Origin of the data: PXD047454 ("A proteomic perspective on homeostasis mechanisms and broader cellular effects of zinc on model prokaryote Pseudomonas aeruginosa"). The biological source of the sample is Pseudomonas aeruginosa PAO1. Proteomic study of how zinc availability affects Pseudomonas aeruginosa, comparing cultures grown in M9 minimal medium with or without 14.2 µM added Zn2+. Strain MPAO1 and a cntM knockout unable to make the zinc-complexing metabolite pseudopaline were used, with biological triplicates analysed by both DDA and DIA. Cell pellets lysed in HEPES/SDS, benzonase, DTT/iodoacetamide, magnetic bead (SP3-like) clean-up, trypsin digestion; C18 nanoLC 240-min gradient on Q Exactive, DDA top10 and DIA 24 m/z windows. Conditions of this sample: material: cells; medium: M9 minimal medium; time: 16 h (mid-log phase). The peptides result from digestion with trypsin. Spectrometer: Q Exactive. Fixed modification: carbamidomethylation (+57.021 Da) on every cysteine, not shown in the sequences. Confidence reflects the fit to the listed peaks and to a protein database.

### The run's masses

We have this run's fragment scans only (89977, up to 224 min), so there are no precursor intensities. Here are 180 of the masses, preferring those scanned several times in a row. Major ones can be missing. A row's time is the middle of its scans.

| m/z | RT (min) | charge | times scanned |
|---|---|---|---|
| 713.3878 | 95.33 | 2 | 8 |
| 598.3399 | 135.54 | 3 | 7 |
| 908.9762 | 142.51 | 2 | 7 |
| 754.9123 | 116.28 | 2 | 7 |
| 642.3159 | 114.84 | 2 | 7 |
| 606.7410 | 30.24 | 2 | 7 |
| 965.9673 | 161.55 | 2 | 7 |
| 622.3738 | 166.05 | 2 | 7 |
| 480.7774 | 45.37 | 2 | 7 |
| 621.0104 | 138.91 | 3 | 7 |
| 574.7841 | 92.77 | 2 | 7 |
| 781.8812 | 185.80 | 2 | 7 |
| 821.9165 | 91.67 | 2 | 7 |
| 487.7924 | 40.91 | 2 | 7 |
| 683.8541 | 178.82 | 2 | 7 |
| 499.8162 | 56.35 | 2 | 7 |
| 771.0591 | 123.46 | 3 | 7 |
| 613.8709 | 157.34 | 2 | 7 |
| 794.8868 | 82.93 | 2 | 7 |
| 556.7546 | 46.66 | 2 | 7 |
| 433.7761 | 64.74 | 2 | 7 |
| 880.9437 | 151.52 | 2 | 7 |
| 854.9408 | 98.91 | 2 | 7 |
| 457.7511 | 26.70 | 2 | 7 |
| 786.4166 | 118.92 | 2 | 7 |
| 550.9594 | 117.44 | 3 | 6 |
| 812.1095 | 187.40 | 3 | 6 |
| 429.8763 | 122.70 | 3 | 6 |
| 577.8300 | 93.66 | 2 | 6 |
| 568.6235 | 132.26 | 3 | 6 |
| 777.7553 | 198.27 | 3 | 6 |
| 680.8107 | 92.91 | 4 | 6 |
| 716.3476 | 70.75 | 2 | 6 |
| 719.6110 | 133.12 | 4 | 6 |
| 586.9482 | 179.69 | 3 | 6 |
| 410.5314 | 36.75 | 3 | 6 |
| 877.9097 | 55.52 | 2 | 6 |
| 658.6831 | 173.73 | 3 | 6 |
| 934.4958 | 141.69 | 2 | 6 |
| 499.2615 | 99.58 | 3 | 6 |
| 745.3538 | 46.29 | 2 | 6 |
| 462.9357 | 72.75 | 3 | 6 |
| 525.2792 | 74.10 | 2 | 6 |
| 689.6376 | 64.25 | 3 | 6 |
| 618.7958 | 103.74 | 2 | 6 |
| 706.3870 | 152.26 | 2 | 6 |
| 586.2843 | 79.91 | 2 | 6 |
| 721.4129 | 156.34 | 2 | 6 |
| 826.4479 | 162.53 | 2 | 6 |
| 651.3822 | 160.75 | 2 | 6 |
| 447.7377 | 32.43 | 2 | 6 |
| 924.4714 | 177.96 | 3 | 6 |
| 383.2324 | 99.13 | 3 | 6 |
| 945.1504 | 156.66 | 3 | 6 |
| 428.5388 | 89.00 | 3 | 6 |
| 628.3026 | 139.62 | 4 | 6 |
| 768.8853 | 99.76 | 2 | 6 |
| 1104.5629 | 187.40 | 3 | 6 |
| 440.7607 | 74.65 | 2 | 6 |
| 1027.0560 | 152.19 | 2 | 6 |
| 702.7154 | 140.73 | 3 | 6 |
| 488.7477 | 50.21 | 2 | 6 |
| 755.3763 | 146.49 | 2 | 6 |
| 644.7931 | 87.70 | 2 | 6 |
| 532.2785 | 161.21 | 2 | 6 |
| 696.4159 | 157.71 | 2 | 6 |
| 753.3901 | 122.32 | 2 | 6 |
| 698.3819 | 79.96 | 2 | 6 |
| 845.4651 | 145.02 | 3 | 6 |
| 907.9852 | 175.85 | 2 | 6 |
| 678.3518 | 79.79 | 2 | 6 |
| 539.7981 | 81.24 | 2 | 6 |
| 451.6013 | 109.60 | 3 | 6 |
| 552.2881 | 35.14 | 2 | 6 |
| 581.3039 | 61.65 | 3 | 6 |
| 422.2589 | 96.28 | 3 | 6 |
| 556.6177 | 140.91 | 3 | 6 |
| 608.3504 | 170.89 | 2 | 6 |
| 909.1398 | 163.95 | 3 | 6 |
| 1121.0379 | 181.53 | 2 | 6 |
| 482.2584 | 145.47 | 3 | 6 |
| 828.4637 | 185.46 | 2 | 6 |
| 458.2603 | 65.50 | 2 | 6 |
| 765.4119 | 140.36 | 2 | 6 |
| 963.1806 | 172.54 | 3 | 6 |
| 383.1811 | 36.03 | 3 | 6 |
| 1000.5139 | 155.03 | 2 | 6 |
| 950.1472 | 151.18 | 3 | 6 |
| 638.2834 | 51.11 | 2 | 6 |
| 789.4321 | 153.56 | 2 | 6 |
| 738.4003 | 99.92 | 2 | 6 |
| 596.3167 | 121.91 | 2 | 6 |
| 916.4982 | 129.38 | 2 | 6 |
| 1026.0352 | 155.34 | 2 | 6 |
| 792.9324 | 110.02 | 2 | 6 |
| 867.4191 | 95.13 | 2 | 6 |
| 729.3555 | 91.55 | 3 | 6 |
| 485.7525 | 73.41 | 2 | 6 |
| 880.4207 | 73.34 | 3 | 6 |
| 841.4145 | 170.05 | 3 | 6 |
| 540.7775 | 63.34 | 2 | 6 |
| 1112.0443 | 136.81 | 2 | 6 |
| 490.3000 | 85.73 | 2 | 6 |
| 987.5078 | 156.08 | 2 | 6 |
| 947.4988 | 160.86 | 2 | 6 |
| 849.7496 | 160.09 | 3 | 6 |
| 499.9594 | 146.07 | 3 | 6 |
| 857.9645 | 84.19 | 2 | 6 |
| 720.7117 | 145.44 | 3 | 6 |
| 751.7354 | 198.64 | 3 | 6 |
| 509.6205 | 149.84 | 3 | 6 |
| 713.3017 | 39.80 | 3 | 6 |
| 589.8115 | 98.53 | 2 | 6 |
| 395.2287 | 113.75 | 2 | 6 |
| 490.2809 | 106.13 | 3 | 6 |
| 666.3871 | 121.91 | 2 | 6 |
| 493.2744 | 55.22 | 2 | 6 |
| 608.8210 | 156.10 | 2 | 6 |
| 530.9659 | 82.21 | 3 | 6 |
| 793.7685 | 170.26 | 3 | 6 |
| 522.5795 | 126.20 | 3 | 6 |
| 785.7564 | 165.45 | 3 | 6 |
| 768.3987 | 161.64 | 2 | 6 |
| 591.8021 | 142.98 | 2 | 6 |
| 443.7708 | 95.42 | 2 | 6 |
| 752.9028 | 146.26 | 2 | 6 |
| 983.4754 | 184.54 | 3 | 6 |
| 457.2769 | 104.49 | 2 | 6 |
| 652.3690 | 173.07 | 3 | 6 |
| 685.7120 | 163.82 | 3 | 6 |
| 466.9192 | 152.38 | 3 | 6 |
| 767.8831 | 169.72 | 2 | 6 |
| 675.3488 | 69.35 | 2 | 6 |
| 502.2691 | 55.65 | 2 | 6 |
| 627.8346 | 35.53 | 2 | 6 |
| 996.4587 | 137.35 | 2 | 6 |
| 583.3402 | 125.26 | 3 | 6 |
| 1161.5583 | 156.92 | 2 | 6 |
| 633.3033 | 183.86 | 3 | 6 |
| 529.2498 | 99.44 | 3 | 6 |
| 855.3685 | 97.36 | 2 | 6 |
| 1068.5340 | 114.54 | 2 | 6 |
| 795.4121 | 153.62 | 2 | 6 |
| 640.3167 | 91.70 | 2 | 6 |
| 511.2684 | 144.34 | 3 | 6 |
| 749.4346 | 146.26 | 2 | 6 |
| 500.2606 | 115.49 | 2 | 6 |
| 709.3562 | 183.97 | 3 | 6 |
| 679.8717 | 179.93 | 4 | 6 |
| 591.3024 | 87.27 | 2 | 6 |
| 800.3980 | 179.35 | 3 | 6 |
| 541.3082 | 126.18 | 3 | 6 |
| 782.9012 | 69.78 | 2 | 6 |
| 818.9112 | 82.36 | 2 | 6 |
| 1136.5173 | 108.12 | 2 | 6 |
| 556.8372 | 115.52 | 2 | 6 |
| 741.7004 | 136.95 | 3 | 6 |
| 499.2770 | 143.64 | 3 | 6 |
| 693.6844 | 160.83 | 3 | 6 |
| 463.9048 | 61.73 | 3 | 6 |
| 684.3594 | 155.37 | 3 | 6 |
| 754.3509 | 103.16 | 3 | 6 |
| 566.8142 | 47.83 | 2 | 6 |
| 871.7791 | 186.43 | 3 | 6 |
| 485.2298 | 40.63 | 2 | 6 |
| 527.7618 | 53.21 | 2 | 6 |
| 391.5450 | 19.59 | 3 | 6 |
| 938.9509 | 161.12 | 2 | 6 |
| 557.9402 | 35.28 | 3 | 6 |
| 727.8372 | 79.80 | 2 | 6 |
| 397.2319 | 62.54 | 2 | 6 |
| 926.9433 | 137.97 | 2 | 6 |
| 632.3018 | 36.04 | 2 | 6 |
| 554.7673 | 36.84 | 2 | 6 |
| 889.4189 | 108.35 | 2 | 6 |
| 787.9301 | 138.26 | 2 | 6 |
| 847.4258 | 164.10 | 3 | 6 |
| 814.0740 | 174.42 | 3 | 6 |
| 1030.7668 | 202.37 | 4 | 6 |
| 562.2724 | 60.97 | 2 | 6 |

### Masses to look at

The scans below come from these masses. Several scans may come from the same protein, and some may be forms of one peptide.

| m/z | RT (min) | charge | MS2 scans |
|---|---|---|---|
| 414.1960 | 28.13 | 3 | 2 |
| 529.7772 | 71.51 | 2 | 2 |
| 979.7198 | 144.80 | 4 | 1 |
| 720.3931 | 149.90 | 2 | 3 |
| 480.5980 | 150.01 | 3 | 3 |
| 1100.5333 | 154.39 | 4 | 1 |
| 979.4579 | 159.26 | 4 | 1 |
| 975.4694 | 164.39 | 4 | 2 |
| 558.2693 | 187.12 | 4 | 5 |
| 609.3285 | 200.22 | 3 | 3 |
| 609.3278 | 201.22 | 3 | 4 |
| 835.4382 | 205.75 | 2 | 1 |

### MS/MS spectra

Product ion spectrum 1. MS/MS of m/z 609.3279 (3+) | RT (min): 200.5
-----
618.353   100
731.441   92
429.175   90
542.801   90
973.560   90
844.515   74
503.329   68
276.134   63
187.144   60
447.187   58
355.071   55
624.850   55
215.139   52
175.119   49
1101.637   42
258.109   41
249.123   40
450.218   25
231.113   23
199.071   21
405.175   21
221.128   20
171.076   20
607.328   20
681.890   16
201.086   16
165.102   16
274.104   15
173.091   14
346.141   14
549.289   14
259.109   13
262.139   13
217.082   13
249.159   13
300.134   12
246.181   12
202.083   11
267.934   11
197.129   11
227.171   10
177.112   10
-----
Peaks accounted for:
* 175.119 = y1 +R
* 503.329 = y4 +SIK
* 618.353 = y5 +D
* 731.441 = y6 +L
* 844.515 = y7 +L
* 973.560 = y8 +E
* 1101.637 = y9 +Q
* 624.850 = y10++ +F
* 217.082 = b2 +ES
* 542.801 = y9-NH3++
* 199.071 = b2-H2O
* 346.141 = b3-H2O
* 447.187 = b4-H2O
* 187.144 = internal-TL-CO
* 197.129 = internal-TL-H2O
* 215.139 = internal-TL
* 221.128 = internal-FT-CO
* 231.113 = internal-FT-H2O
* 249.123 = internal-FT
* 258.109 = internal-QE
* 276.134 = internal-FQ
* 405.175 = internal-FQE
Proposed sequence: ESFTLFQELLDSIKR
Confidence: 99%
Protein: Protein translocase subunit SecA (secA, Q9LCT3)

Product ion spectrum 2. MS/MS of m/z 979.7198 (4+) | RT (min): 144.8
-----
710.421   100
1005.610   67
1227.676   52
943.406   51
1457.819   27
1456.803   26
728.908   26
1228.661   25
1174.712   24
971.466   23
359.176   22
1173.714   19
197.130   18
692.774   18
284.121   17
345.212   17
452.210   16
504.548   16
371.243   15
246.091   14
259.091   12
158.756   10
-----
Peaks accounted for:
* 371.243 = y3 +PVR
* 710.421 = y6 +PLE
* 1005.610 = y9 +PVV
* 1173.714 = y11 +PA
* 1456.803 = y14 +PEG
* 728.908 = y14++
* 943.406 = b8
* 197.130 = internal-PV
* 259.091 = internal-EE
* 1174.712 = y11 13C
Proposed sequence: MQFQHAEAPSM[+15.9949]EQAVAGEEEELPEGPAPVVPLEPVR picked at isotope +1
Confidence: 55%
Protein: Protein translocase subunit SecA (secA, Q9LCT3), if the peptide is right

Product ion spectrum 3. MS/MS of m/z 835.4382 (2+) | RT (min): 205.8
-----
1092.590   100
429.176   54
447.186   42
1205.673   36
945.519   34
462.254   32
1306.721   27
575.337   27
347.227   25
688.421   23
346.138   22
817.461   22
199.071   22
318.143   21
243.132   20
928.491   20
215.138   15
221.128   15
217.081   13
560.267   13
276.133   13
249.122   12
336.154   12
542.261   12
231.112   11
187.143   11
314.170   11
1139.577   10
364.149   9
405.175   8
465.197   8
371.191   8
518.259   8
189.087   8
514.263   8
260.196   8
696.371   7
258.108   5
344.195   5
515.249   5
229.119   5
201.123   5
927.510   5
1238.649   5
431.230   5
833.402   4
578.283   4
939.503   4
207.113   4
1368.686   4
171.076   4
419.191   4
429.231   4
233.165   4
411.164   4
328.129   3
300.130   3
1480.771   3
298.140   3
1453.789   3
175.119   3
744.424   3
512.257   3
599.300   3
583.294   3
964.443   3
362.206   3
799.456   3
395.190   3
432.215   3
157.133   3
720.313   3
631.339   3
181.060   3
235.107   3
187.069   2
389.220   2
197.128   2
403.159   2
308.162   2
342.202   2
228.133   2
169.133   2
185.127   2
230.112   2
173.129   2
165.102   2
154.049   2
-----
Relative to scan 1, the neutral mass is about 156.10 Da lighter. Shared peaks include scan 1's b2. Moved by the same mass: that scan's y4 to 347.227 (y3 here), y5 to 462.254 (y4 here), y6 to 575.337 (y5 here), y7 to 688.421 (y6 here), y8 to 817.461 (y7 here).
Peaks accounted for:
* 260.196 = y2 +IK
* 347.227 = y3 +S
* 462.254 = y4 +D
* 575.337 = y5 +L
* 688.421 = y6 +L
* 817.461 = y7 +E
* 945.519 = y8 +Q
* 1092.590 = y9 +F
* 1205.673 = y10 +L
* 1306.721 = y11 +T
* 1453.789 = y12 +F
* 217.081 = b2 +ES
* 364.149 = b3 +F
* 465.197 = b4 +T
* 578.283 = b5 +L
* 799.456 = y7-H2O
* 927.510 = y8-H2O
* 928.491 = y8-NH3
* 199.071 = b2-H2O
* 346.138 = b3-H2O
* 447.186 = b4-H2O
* 560.267 = b5-H2O
* 964.443 = b8-H2O
* 189.087 = a2
* 336.154 = a3
* 173.129 = internal-SI-CO
* 187.143 = internal-TL-CO
* 197.128 = internal-TL-H2O
* 201.123 = internal-SI
* 207.113 = internal-SF-CO
* 215.138 = internal-TL
* 221.128 = internal-FT-CO
* 229.119 = internal-LD
* 230.112 = internal-QE-CO
* 231.112 = internal-FT-H2O
* 235.107 = internal-SF
* 249.122 = internal-FT
* 258.108 = internal-QE
* 276.133 = internal-FQ
* 342.202 = internal-LLD
* 344.195 = internal-FTL-H2O
* 362.206 = internal-FTL
* 371.191 = internal-QEL
* 389.220 = internal-LFQ
* 405.175 = internal-FQE
* 429.231 = internal-LLDS
* 518.259 = internal-LFQE
Proposed sequence: ESFTLFQELLDSIK
Confidence: 99%
Protein: Protein translocase subunit SecA (secA, Q9LCT3)
Looks chimeric with: IEALELQNLLEVAEATAIAAEHR/3 at m/z 835.45, with y1 175.119, b2 243.132, b3 314.170, y4 512.257, y5 583.294, y9 939.503, y11 1139.577, y12 1238.649, y14 1480.771

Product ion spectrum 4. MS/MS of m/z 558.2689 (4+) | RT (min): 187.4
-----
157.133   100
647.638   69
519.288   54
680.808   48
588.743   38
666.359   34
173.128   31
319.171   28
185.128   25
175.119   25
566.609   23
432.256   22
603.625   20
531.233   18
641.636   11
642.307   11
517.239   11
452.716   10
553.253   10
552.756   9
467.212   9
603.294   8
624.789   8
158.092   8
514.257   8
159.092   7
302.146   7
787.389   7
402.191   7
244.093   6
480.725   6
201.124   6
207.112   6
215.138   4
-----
Peaks accounted for: no assignments
Proposed sequence: unidentified

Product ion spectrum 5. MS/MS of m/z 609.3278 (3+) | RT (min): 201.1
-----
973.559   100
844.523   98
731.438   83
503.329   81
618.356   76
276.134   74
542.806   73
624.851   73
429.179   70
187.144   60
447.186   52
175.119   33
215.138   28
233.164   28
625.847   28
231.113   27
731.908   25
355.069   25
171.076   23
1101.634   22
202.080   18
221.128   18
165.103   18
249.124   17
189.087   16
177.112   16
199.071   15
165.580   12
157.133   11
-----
The same precursor as scan 1. The peaks in common include that scan's y1, y4, y5, y6, y7, y8, y9 and y10++.
Peaks accounted for:
* 175.119 = y1 +R
* 503.329 = y4 +SIK
* 618.356 = y5 +D
* 731.438 = y6 +L
* 844.523 = y7 +L
* 973.559 = y8 +E
* 1101.634 = y9 +Q
* 624.851 = y10++ +F
* 731.908 = y12++ +TL
* 542.806 = y9-NH3++
* 199.071 = b2-H2O
* 447.186 = b4-H2O
* 189.087 = a2
* 187.144 = internal-TL-CO
* 215.138 = internal-TL
* 221.128 = internal-FT-CO
* 231.113 = internal-FT-H2O
* 249.124 = internal-FT
* 276.134 = internal-FQ
Proposed sequence: ESFTLFQELLDSIKR
Confidence: 99%
Protein: Protein translocase subunit SecA (secA, Q9LCT3)

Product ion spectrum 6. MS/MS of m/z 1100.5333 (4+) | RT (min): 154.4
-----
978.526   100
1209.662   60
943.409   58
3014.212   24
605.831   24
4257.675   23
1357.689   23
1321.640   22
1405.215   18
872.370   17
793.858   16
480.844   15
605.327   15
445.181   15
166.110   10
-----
Peaks accounted for:
* 1209.662 = y10
* 605.327 = y10++
* 978.526 = y18++
* 872.370 = b7
* 943.409 = b8 +A
* 605.831 = y10++ 13C
Proposed sequence: MQFQHAEAPSMEQAVAGEEEELPEGPAPVVPLEPVRNEQK picked at isotope +1
Confidence: 60%
Protein: Protein translocase subunit SecA (secA, Q9LCT3), if the peptide is right

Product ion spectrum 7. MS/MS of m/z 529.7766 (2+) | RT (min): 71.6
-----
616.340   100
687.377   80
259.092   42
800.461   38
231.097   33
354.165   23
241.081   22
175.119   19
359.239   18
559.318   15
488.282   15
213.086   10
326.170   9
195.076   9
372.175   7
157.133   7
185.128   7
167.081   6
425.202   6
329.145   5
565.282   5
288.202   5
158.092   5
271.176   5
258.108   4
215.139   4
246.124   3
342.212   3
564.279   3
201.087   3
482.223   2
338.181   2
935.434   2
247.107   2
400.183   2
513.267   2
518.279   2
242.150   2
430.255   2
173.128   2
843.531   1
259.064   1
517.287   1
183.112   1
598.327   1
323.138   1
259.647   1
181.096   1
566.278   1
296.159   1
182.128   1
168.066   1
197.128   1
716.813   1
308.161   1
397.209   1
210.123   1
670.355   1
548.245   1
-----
Peaks accounted for:
* 175.119 = y1 +R
* 288.202 = y2 +L
* 359.239 = y3 +A
* 488.282 = y4 +E
* 559.318 = y5 +A
* 616.340 = y6 +G
* 687.377 = y7 +A
* 800.461 = y8 +L
* 259.092 = b2 +EE
* 372.175 = b3 +L
* 158.092 = y1-NH3
* 271.176 = y2-NH3
* 342.212 = y3-NH3
* 598.327 = y6-H2O
* 670.355 = y7-NH3
* 241.081 = b2-H2O
* 354.165 = b3-H2O
* 425.202 = b4-H2O
* 482.223 = b5-H2O
* 231.097 = a2
* 157.133 = internal-LA-CO
* 185.128 = internal-LA
* 201.087 = internal-AE
* 242.150 = internal-LAG
* 258.108 = internal-GAE
* 329.145 = internal-AGAE
Proposed sequence: EELAGAEALR
Confidence: 99%
Protein: Protein translocase subunit SecA (secA, Q9LCT3)

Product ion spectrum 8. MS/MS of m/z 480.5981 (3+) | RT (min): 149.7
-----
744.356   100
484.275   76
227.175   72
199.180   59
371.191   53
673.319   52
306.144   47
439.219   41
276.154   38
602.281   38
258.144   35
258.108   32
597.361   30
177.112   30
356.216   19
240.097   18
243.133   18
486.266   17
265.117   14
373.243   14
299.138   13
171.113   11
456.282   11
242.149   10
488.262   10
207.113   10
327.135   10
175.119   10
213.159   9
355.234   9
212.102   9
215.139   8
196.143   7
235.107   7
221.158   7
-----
Peaks accounted for:
* 276.154 = y2 +EK
* 439.219 = y3 +Y
* 602.281 = y4 +Y
* 673.319 = y5 +A
* 744.356 = y6 +A
* 227.175 = b2 +IL
* 356.216 = b3 +E
* 484.275 = b4 +Q
* 597.361 = b5 +I
* 258.144 = y2-H2O
* 199.180 = a2
* 456.282 = a4
* 171.113 = internal-VA
* 207.113 = internal-AY-CO
* 213.159 = internal-IV
* 215.139 = internal-LE-CO
* 235.107 = internal-AY
* 240.097 = internal-EQ-H2O
* 242.149 = internal-QI
* 243.133 = internal-LE
* 258.108 = internal-EQ
* 299.138 = internal-YY-CO
* 306.144 = internal-AAY
* 327.135 = internal-YY
* 355.234 = internal-IVAA
* 371.191 = internal-LEQ
Proposed sequence: ILEQIVAAYYEK
Confidence: 99%
Protein: Protein translocase subunit SecA (secA, Q9LCT3)

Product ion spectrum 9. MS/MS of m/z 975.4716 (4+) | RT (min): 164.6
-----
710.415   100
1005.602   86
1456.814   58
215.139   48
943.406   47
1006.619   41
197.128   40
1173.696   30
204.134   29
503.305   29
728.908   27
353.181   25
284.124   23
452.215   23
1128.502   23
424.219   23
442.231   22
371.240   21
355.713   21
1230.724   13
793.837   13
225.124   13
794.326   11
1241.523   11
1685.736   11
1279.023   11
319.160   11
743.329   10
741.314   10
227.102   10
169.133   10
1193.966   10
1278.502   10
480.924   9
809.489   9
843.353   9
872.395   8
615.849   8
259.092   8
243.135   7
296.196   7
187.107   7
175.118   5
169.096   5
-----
Peaks accounted for:
* 175.118 = y1 +R
* 371.240 = y3 +PV
* 710.415 = y6 +PLE
* 355.713 = y6++
* 809.489 = y7 +V
* 1005.602 = y9 +PV
* 503.305 = y9++
* 1173.696 = y11 +PA
* 1230.724 = y12 +G
* 1456.814 = y14 +PE
* 728.908 = y14++
* 743.329 = b6
* 943.406 = b8 +EA
* 793.837 = b14++
* 1685.736 = b15 +V
* 169.096 = internal-AP
* 169.133 = internal-PV-CO
* 197.128 = internal-PV
* 215.139 = internal-EL-CO
* 225.124 = internal-EL-H2O
* 227.102 = internal-PE
* 243.135 = internal-EL
* 259.092 = internal-EE
* 284.124 = internal-PEG
* 296.196 = internal-PVV
* 452.215 = internal-PEGPA
Proposed sequence: MQFQHAEAPSMEQAVAGEEEELPEGPAPVVPLEPVR
Confidence: 90%
Protein: Protein translocase subunit SecA (secA, Q9LCT3)

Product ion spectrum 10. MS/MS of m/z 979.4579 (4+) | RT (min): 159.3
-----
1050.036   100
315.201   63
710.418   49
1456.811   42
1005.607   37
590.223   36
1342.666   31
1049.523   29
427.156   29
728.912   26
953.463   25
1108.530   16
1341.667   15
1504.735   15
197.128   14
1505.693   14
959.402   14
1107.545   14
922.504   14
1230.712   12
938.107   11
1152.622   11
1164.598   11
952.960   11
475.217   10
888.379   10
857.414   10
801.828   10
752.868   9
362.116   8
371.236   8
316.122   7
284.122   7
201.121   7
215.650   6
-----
Relative to scan 9, this peptide measures about 15.95 Da heavier. The peaks in common include that scan's y3, y6, y9, y12, y14 and y14++. Shifted by that mass, divided by the ion's charge: that scan's b14++ to 801.828.
Peaks accounted for:
* 371.236 = y3 +PVR
* 710.418 = y6 +PLE
* 1005.607 = y9 +PVV
* 1230.712 = y12 +GPA
* 1456.811 = y14 +PE
* 728.912 = y14++
* 888.379 = b7
* 959.402 = b8 +A
* 801.828 = b14++
* 284.122 = internal-PEG
Proposed sequence: M[+15.9949]QFQHAEAPSMEQAVAGEEEELPEGPAPVVPLEPVR
Confidence: 60%
Protein: Protein translocase subunit SecA (secA, Q9LCT3), if the peptide is right

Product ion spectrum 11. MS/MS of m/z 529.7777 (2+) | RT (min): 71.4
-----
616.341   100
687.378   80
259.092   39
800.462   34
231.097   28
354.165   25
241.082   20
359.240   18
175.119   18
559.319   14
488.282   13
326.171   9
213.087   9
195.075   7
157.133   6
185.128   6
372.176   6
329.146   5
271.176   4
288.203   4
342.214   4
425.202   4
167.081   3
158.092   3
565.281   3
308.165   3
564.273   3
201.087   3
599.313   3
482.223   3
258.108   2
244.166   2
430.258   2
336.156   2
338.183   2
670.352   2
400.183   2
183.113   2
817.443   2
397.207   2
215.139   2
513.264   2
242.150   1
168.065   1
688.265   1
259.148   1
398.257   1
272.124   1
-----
The same precursor as scan 7 and at about the same time. Recurring here: scan 7's y1, y2, y3, y4, y5, y6, y7 and y8.
Peaks accounted for:
* 175.119 = y1 +R
* 288.203 = y2 +L
* 359.240 = y3 +A
* 488.282 = y4 +E
* 559.319 = y5 +A
* 616.341 = y6 +G
* 687.378 = y7 +A
* 800.462 = y8 +L
* 259.092 = b2 +EE
* 372.176 = b3 +L
* 158.092 = y1-NH3
* 271.176 = y2-NH3
* 342.214 = y3-NH3
* 599.313 = y6-NH3
* 670.352 = y7-NH3
* 241.082 = b2-H2O
* 354.165 = b3-H2O
* 425.202 = b4-H2O
* 482.223 = b5-H2O
* 231.097 = a2
* 157.133 = internal-LA-CO
* 185.128 = internal-LA
* 201.087 = internal-AE
* 242.150 = internal-LAG
* 258.108 = internal-GAE
* 272.124 = internal-AEA
* 329.146 = internal-AGAE
Proposed sequence: EELAGAEALR
Confidence: 99%
Protein: Protein translocase subunit SecA (secA, Q9LCT3)

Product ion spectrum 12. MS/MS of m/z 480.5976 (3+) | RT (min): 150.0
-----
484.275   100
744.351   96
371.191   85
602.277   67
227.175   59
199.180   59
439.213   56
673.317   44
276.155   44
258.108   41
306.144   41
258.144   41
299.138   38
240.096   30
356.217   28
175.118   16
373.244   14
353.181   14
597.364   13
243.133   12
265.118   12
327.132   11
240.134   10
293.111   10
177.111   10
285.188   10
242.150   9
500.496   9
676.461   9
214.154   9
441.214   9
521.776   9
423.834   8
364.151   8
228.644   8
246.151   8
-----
Same precursor as scan 8 and at about the same time. Shared peaks include that scan's b3, b4, b5, y2, y3, y4, y5 and y6.
Peaks accounted for:
* 276.155 = y2 +EK
* 439.213 = y3 +Y
* 602.277 = y4 +Y
* 673.317 = y5 +A
* 744.351 = y6 +A
* 227.175 = b2 +IL
* 356.217 = b3 +E
* 484.275 = b4 +Q
* 597.364 = b5 +I
* 258.144 = y2-H2O
* 199.180 = a2
* 214.154 = internal-QI-CO
* 240.096 = internal-EQ-H2O
* 242.150 = internal-QI
* 243.133 = internal-LE
* 258.108 = internal-EQ
* 265.118 = internal-YE-CO
* 293.111 = internal-YE
* 299.138 = internal-YY-CO
* 306.144 = internal-AAY
* 327.132 = internal-YY
* 353.181 = internal-LEQ-H2O
* 371.191 = internal-LEQ
Proposed sequence: ILEQIVAAYYEK
Confidence: 99%
Protein: Protein translocase subunit SecA (secA, Q9LCT3)

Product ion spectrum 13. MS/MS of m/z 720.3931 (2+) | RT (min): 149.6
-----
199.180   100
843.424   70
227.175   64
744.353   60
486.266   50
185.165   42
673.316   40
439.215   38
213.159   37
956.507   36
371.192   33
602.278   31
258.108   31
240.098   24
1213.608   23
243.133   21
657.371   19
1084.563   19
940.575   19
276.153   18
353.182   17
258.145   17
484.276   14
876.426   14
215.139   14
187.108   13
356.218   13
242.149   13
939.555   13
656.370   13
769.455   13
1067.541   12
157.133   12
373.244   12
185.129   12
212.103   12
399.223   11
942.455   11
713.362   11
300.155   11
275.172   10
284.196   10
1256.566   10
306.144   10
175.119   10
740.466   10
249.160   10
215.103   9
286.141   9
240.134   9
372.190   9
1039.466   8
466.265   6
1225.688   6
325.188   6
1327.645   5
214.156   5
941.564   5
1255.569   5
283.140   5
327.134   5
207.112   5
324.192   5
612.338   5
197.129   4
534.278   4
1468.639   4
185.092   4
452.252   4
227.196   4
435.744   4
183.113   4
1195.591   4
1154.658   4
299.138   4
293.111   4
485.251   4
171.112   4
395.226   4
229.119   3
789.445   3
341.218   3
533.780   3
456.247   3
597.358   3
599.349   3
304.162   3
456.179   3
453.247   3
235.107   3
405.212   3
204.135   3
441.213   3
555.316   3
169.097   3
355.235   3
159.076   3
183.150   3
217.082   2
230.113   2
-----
Same neutral mass as scan 12, at another charge and at about the same time. Recurring here: that scan's b3, b4, b5, y2, y3, y4, y5 and y6.
Peaks accounted for:
* 276.153 = y2 +EK
* 439.215 = y3 +Y
* 602.278 = y4 +Y
* 673.316 = y5 +A
* 744.353 = y6 +A
* 843.424 = y7 +V
* 956.507 = y8 +I
* 1084.563 = y9 +Q
* 1213.608 = y10 +E
* 227.175 = b2 +IL
* 356.218 = b3 +E
* 484.276 = b4 +Q
* 597.358 = b5 +I
* 258.145 = y2-H2O
* 1067.541 = y9-NH3
* 533.780 = y9-H2O++
* 534.278 = y9-NH3++
* 1195.591 = y10-H2O
* 466.265 = b4-H2O
* 199.180 = a2
* 171.112 = internal-VA
* 207.112 = internal-AY-CO
* 214.156 = internal-QI-CO
* 215.139 = internal-LE-CO
* 230.113 = internal-EQ-CO
* 235.107 = internal-AY
* 240.098 = internal-EQ-H2O
* 242.149 = internal-QI
* 243.133 = internal-LE
* 258.108 = internal-EQ
* 293.111 = internal-YE
* 299.138 = internal-YY-CO
* 306.144 = internal-AAY
* 327.134 = internal-YY
* 341.218 = internal-QIV
* 353.182 = internal-LEQ-H2O
* 355.235 = internal-IVAA
* 371.192 = internal-LEQ
* 405.212 = internal-VAAY
Proposed sequence: ILEQIVAAYYEK
Confidence: 99%
Protein: Protein translocase subunit SecA (secA, Q9LCT3)
Looks chimeric with: VLADVGLLGLPNAGK/2 at m/z 718.93, with y2 204.135, b2 213.159, y3 275.172, b3 284.196, b4 399.223, y5 486.266, b6 555.316, y6 599.349, y7 656.370, y8 769.455, y10 939.555

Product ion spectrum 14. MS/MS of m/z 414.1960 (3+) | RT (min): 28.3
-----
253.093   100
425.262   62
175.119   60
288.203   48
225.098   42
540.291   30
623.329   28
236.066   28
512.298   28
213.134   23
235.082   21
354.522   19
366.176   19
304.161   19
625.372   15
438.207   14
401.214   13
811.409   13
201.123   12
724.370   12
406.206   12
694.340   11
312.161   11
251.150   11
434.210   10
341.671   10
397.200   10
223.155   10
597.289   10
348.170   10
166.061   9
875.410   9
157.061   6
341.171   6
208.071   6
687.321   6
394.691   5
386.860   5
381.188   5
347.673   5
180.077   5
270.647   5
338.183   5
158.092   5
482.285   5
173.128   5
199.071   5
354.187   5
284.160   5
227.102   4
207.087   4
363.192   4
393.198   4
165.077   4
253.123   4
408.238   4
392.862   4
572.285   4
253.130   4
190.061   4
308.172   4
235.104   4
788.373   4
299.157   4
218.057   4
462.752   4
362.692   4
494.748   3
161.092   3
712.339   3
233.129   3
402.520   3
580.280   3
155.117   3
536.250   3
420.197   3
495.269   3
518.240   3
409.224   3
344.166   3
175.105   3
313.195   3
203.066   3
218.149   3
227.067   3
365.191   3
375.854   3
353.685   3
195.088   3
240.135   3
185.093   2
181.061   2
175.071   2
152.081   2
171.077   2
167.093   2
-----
Peaks accounted for:
* 175.119 = y1 +R
* 288.203 = y2 +L
* 425.262 = y3 +H
* 213.134 = y3++
* 540.291 = y4 +D
* 270.647 = y4++
* 687.321 = y5 +M[+15.9949]
* 344.166 = y5++
* 788.373 = y6 +T
* 394.691 = y6++
* 875.410 = y7 +S
* 438.207 = y7++
* 494.748 = y8++ +L
* 375.854 = y9+++ +H
* 253.093 = b2 +DH
* 366.176 = b3 +L
* 158.092 = y1-NH3
* 408.238 = y3-NH3
* 623.329 = y5-CH4SO
* 724.370 = y6-CH4SO
* 362.692 = y6-CH4SO++
* 811.409 = y7-CH4SO
* 406.206 = y7-CH4SO++
* 462.752 = y8-CH4SO++
* 235.082 = b2-H2O
* 348.170 = b3-H2O
* 536.250 = b5-H2O
* 225.098 = a2
* 338.183 = a3
* 392.862 = parent-CH4SO+++
* 173.128 = internal-LS-CO
* 201.123 = internal-LS
* 223.155 = internal-HL-CO
* 251.150 = internal-HL
* 393.198 = parent-CH4SO+++ 13C
Proposed sequence: DHLSTM[+15.9949]DHLR
Confidence: 99%
Protein: Protein translocase subunit SecA (secA, Q9LCT3)

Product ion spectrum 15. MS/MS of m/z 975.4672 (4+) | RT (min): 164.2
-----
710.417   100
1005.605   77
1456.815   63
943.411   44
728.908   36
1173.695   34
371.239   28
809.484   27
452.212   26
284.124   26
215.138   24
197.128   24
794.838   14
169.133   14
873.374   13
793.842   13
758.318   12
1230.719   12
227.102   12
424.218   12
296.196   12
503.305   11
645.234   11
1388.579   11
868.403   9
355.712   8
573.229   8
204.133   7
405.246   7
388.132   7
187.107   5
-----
Same precursor as scan 9 and at about the same time. The peaks in common include scan 9's y6++, y7, y9, y9++, y11, y12, y14 and y14++.
Peaks accounted for:
* 371.239 = y3 +PVR
* 710.417 = y6 +PLE
* 355.712 = y6++
* 809.484 = y7 +V
* 405.246 = y7++
* 1005.605 = y9 +PV
* 503.305 = y9++
* 1173.695 = y11 +PA
* 1230.719 = y12 +G
* 1456.815 = y14 +PE
* 728.908 = y14++
* 943.411 = b8
* 758.318 = b13++
* 793.842 = b14++ +A
* 169.133 = internal-PV-CO
* 197.128 = internal-PV
* 227.102 = internal-PE
* 284.124 = internal-PEG
* 296.196 = internal-PVV
* 388.132 = internal-EEE
* 452.212 = internal-PEGPA
* 573.229 = internal-PSMEQ
Proposed sequence: MQFQHAEAPSMEQAVAGEEEELPEGPAPVVPLEPVR
Confidence: 90%
Protein: Protein translocase subunit SecA (secA, Q9LCT3)

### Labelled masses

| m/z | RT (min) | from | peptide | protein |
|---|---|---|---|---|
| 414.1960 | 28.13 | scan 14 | DHLSTM[+15.9949]DHLR | secA |
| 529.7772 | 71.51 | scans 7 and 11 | EELAGAEALR | secA |
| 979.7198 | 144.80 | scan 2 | MQFQHAEAPSM[+15.9949]EQAVAGEEEELPEGPAPVVPLEPVR picked at isotope +1 (uncertain) | secA, if the peptide is right |
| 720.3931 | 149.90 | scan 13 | ILEQIVAAYYEK | secA |
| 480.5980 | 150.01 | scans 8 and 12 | ILEQIVAAYYEK | secA |
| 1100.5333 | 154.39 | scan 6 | MQFQHAEAPSMEQAVAGEEEELPEGPAPVVPLEPVRNEQK picked at isotope +1 (uncertain) | secA, if the peptide is right |
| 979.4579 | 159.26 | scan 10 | M[+15.9949]QFQHAEAPSMEQAVAGEEEELPEGPAPVVPLEPVR (uncertain) | secA, if the peptide is right |
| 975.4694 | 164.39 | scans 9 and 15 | MQFQHAEAPSMEQAVAGEEEELPEGPAPVVPLEPVR | secA |
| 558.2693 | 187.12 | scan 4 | no label | - |
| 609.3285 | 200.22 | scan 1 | ESFTLFQELLDSIKR | secA |
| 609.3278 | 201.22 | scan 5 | ESFTLFQELLDSIKR | secA |
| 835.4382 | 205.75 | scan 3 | ESFTLFQELLDSIK | secA |

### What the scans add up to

- Scans 1, 3, 5, 7, 8, 9, 11, 12, 13, 14 and 15: 6 peptides of Protein translocase subunit SecA (secA, Q9LCT3). These scans cover residues 739-760, 777-786, 806-820 and 854-889 of its 916 residues. Scans 2, 6 and 10 may belong here too.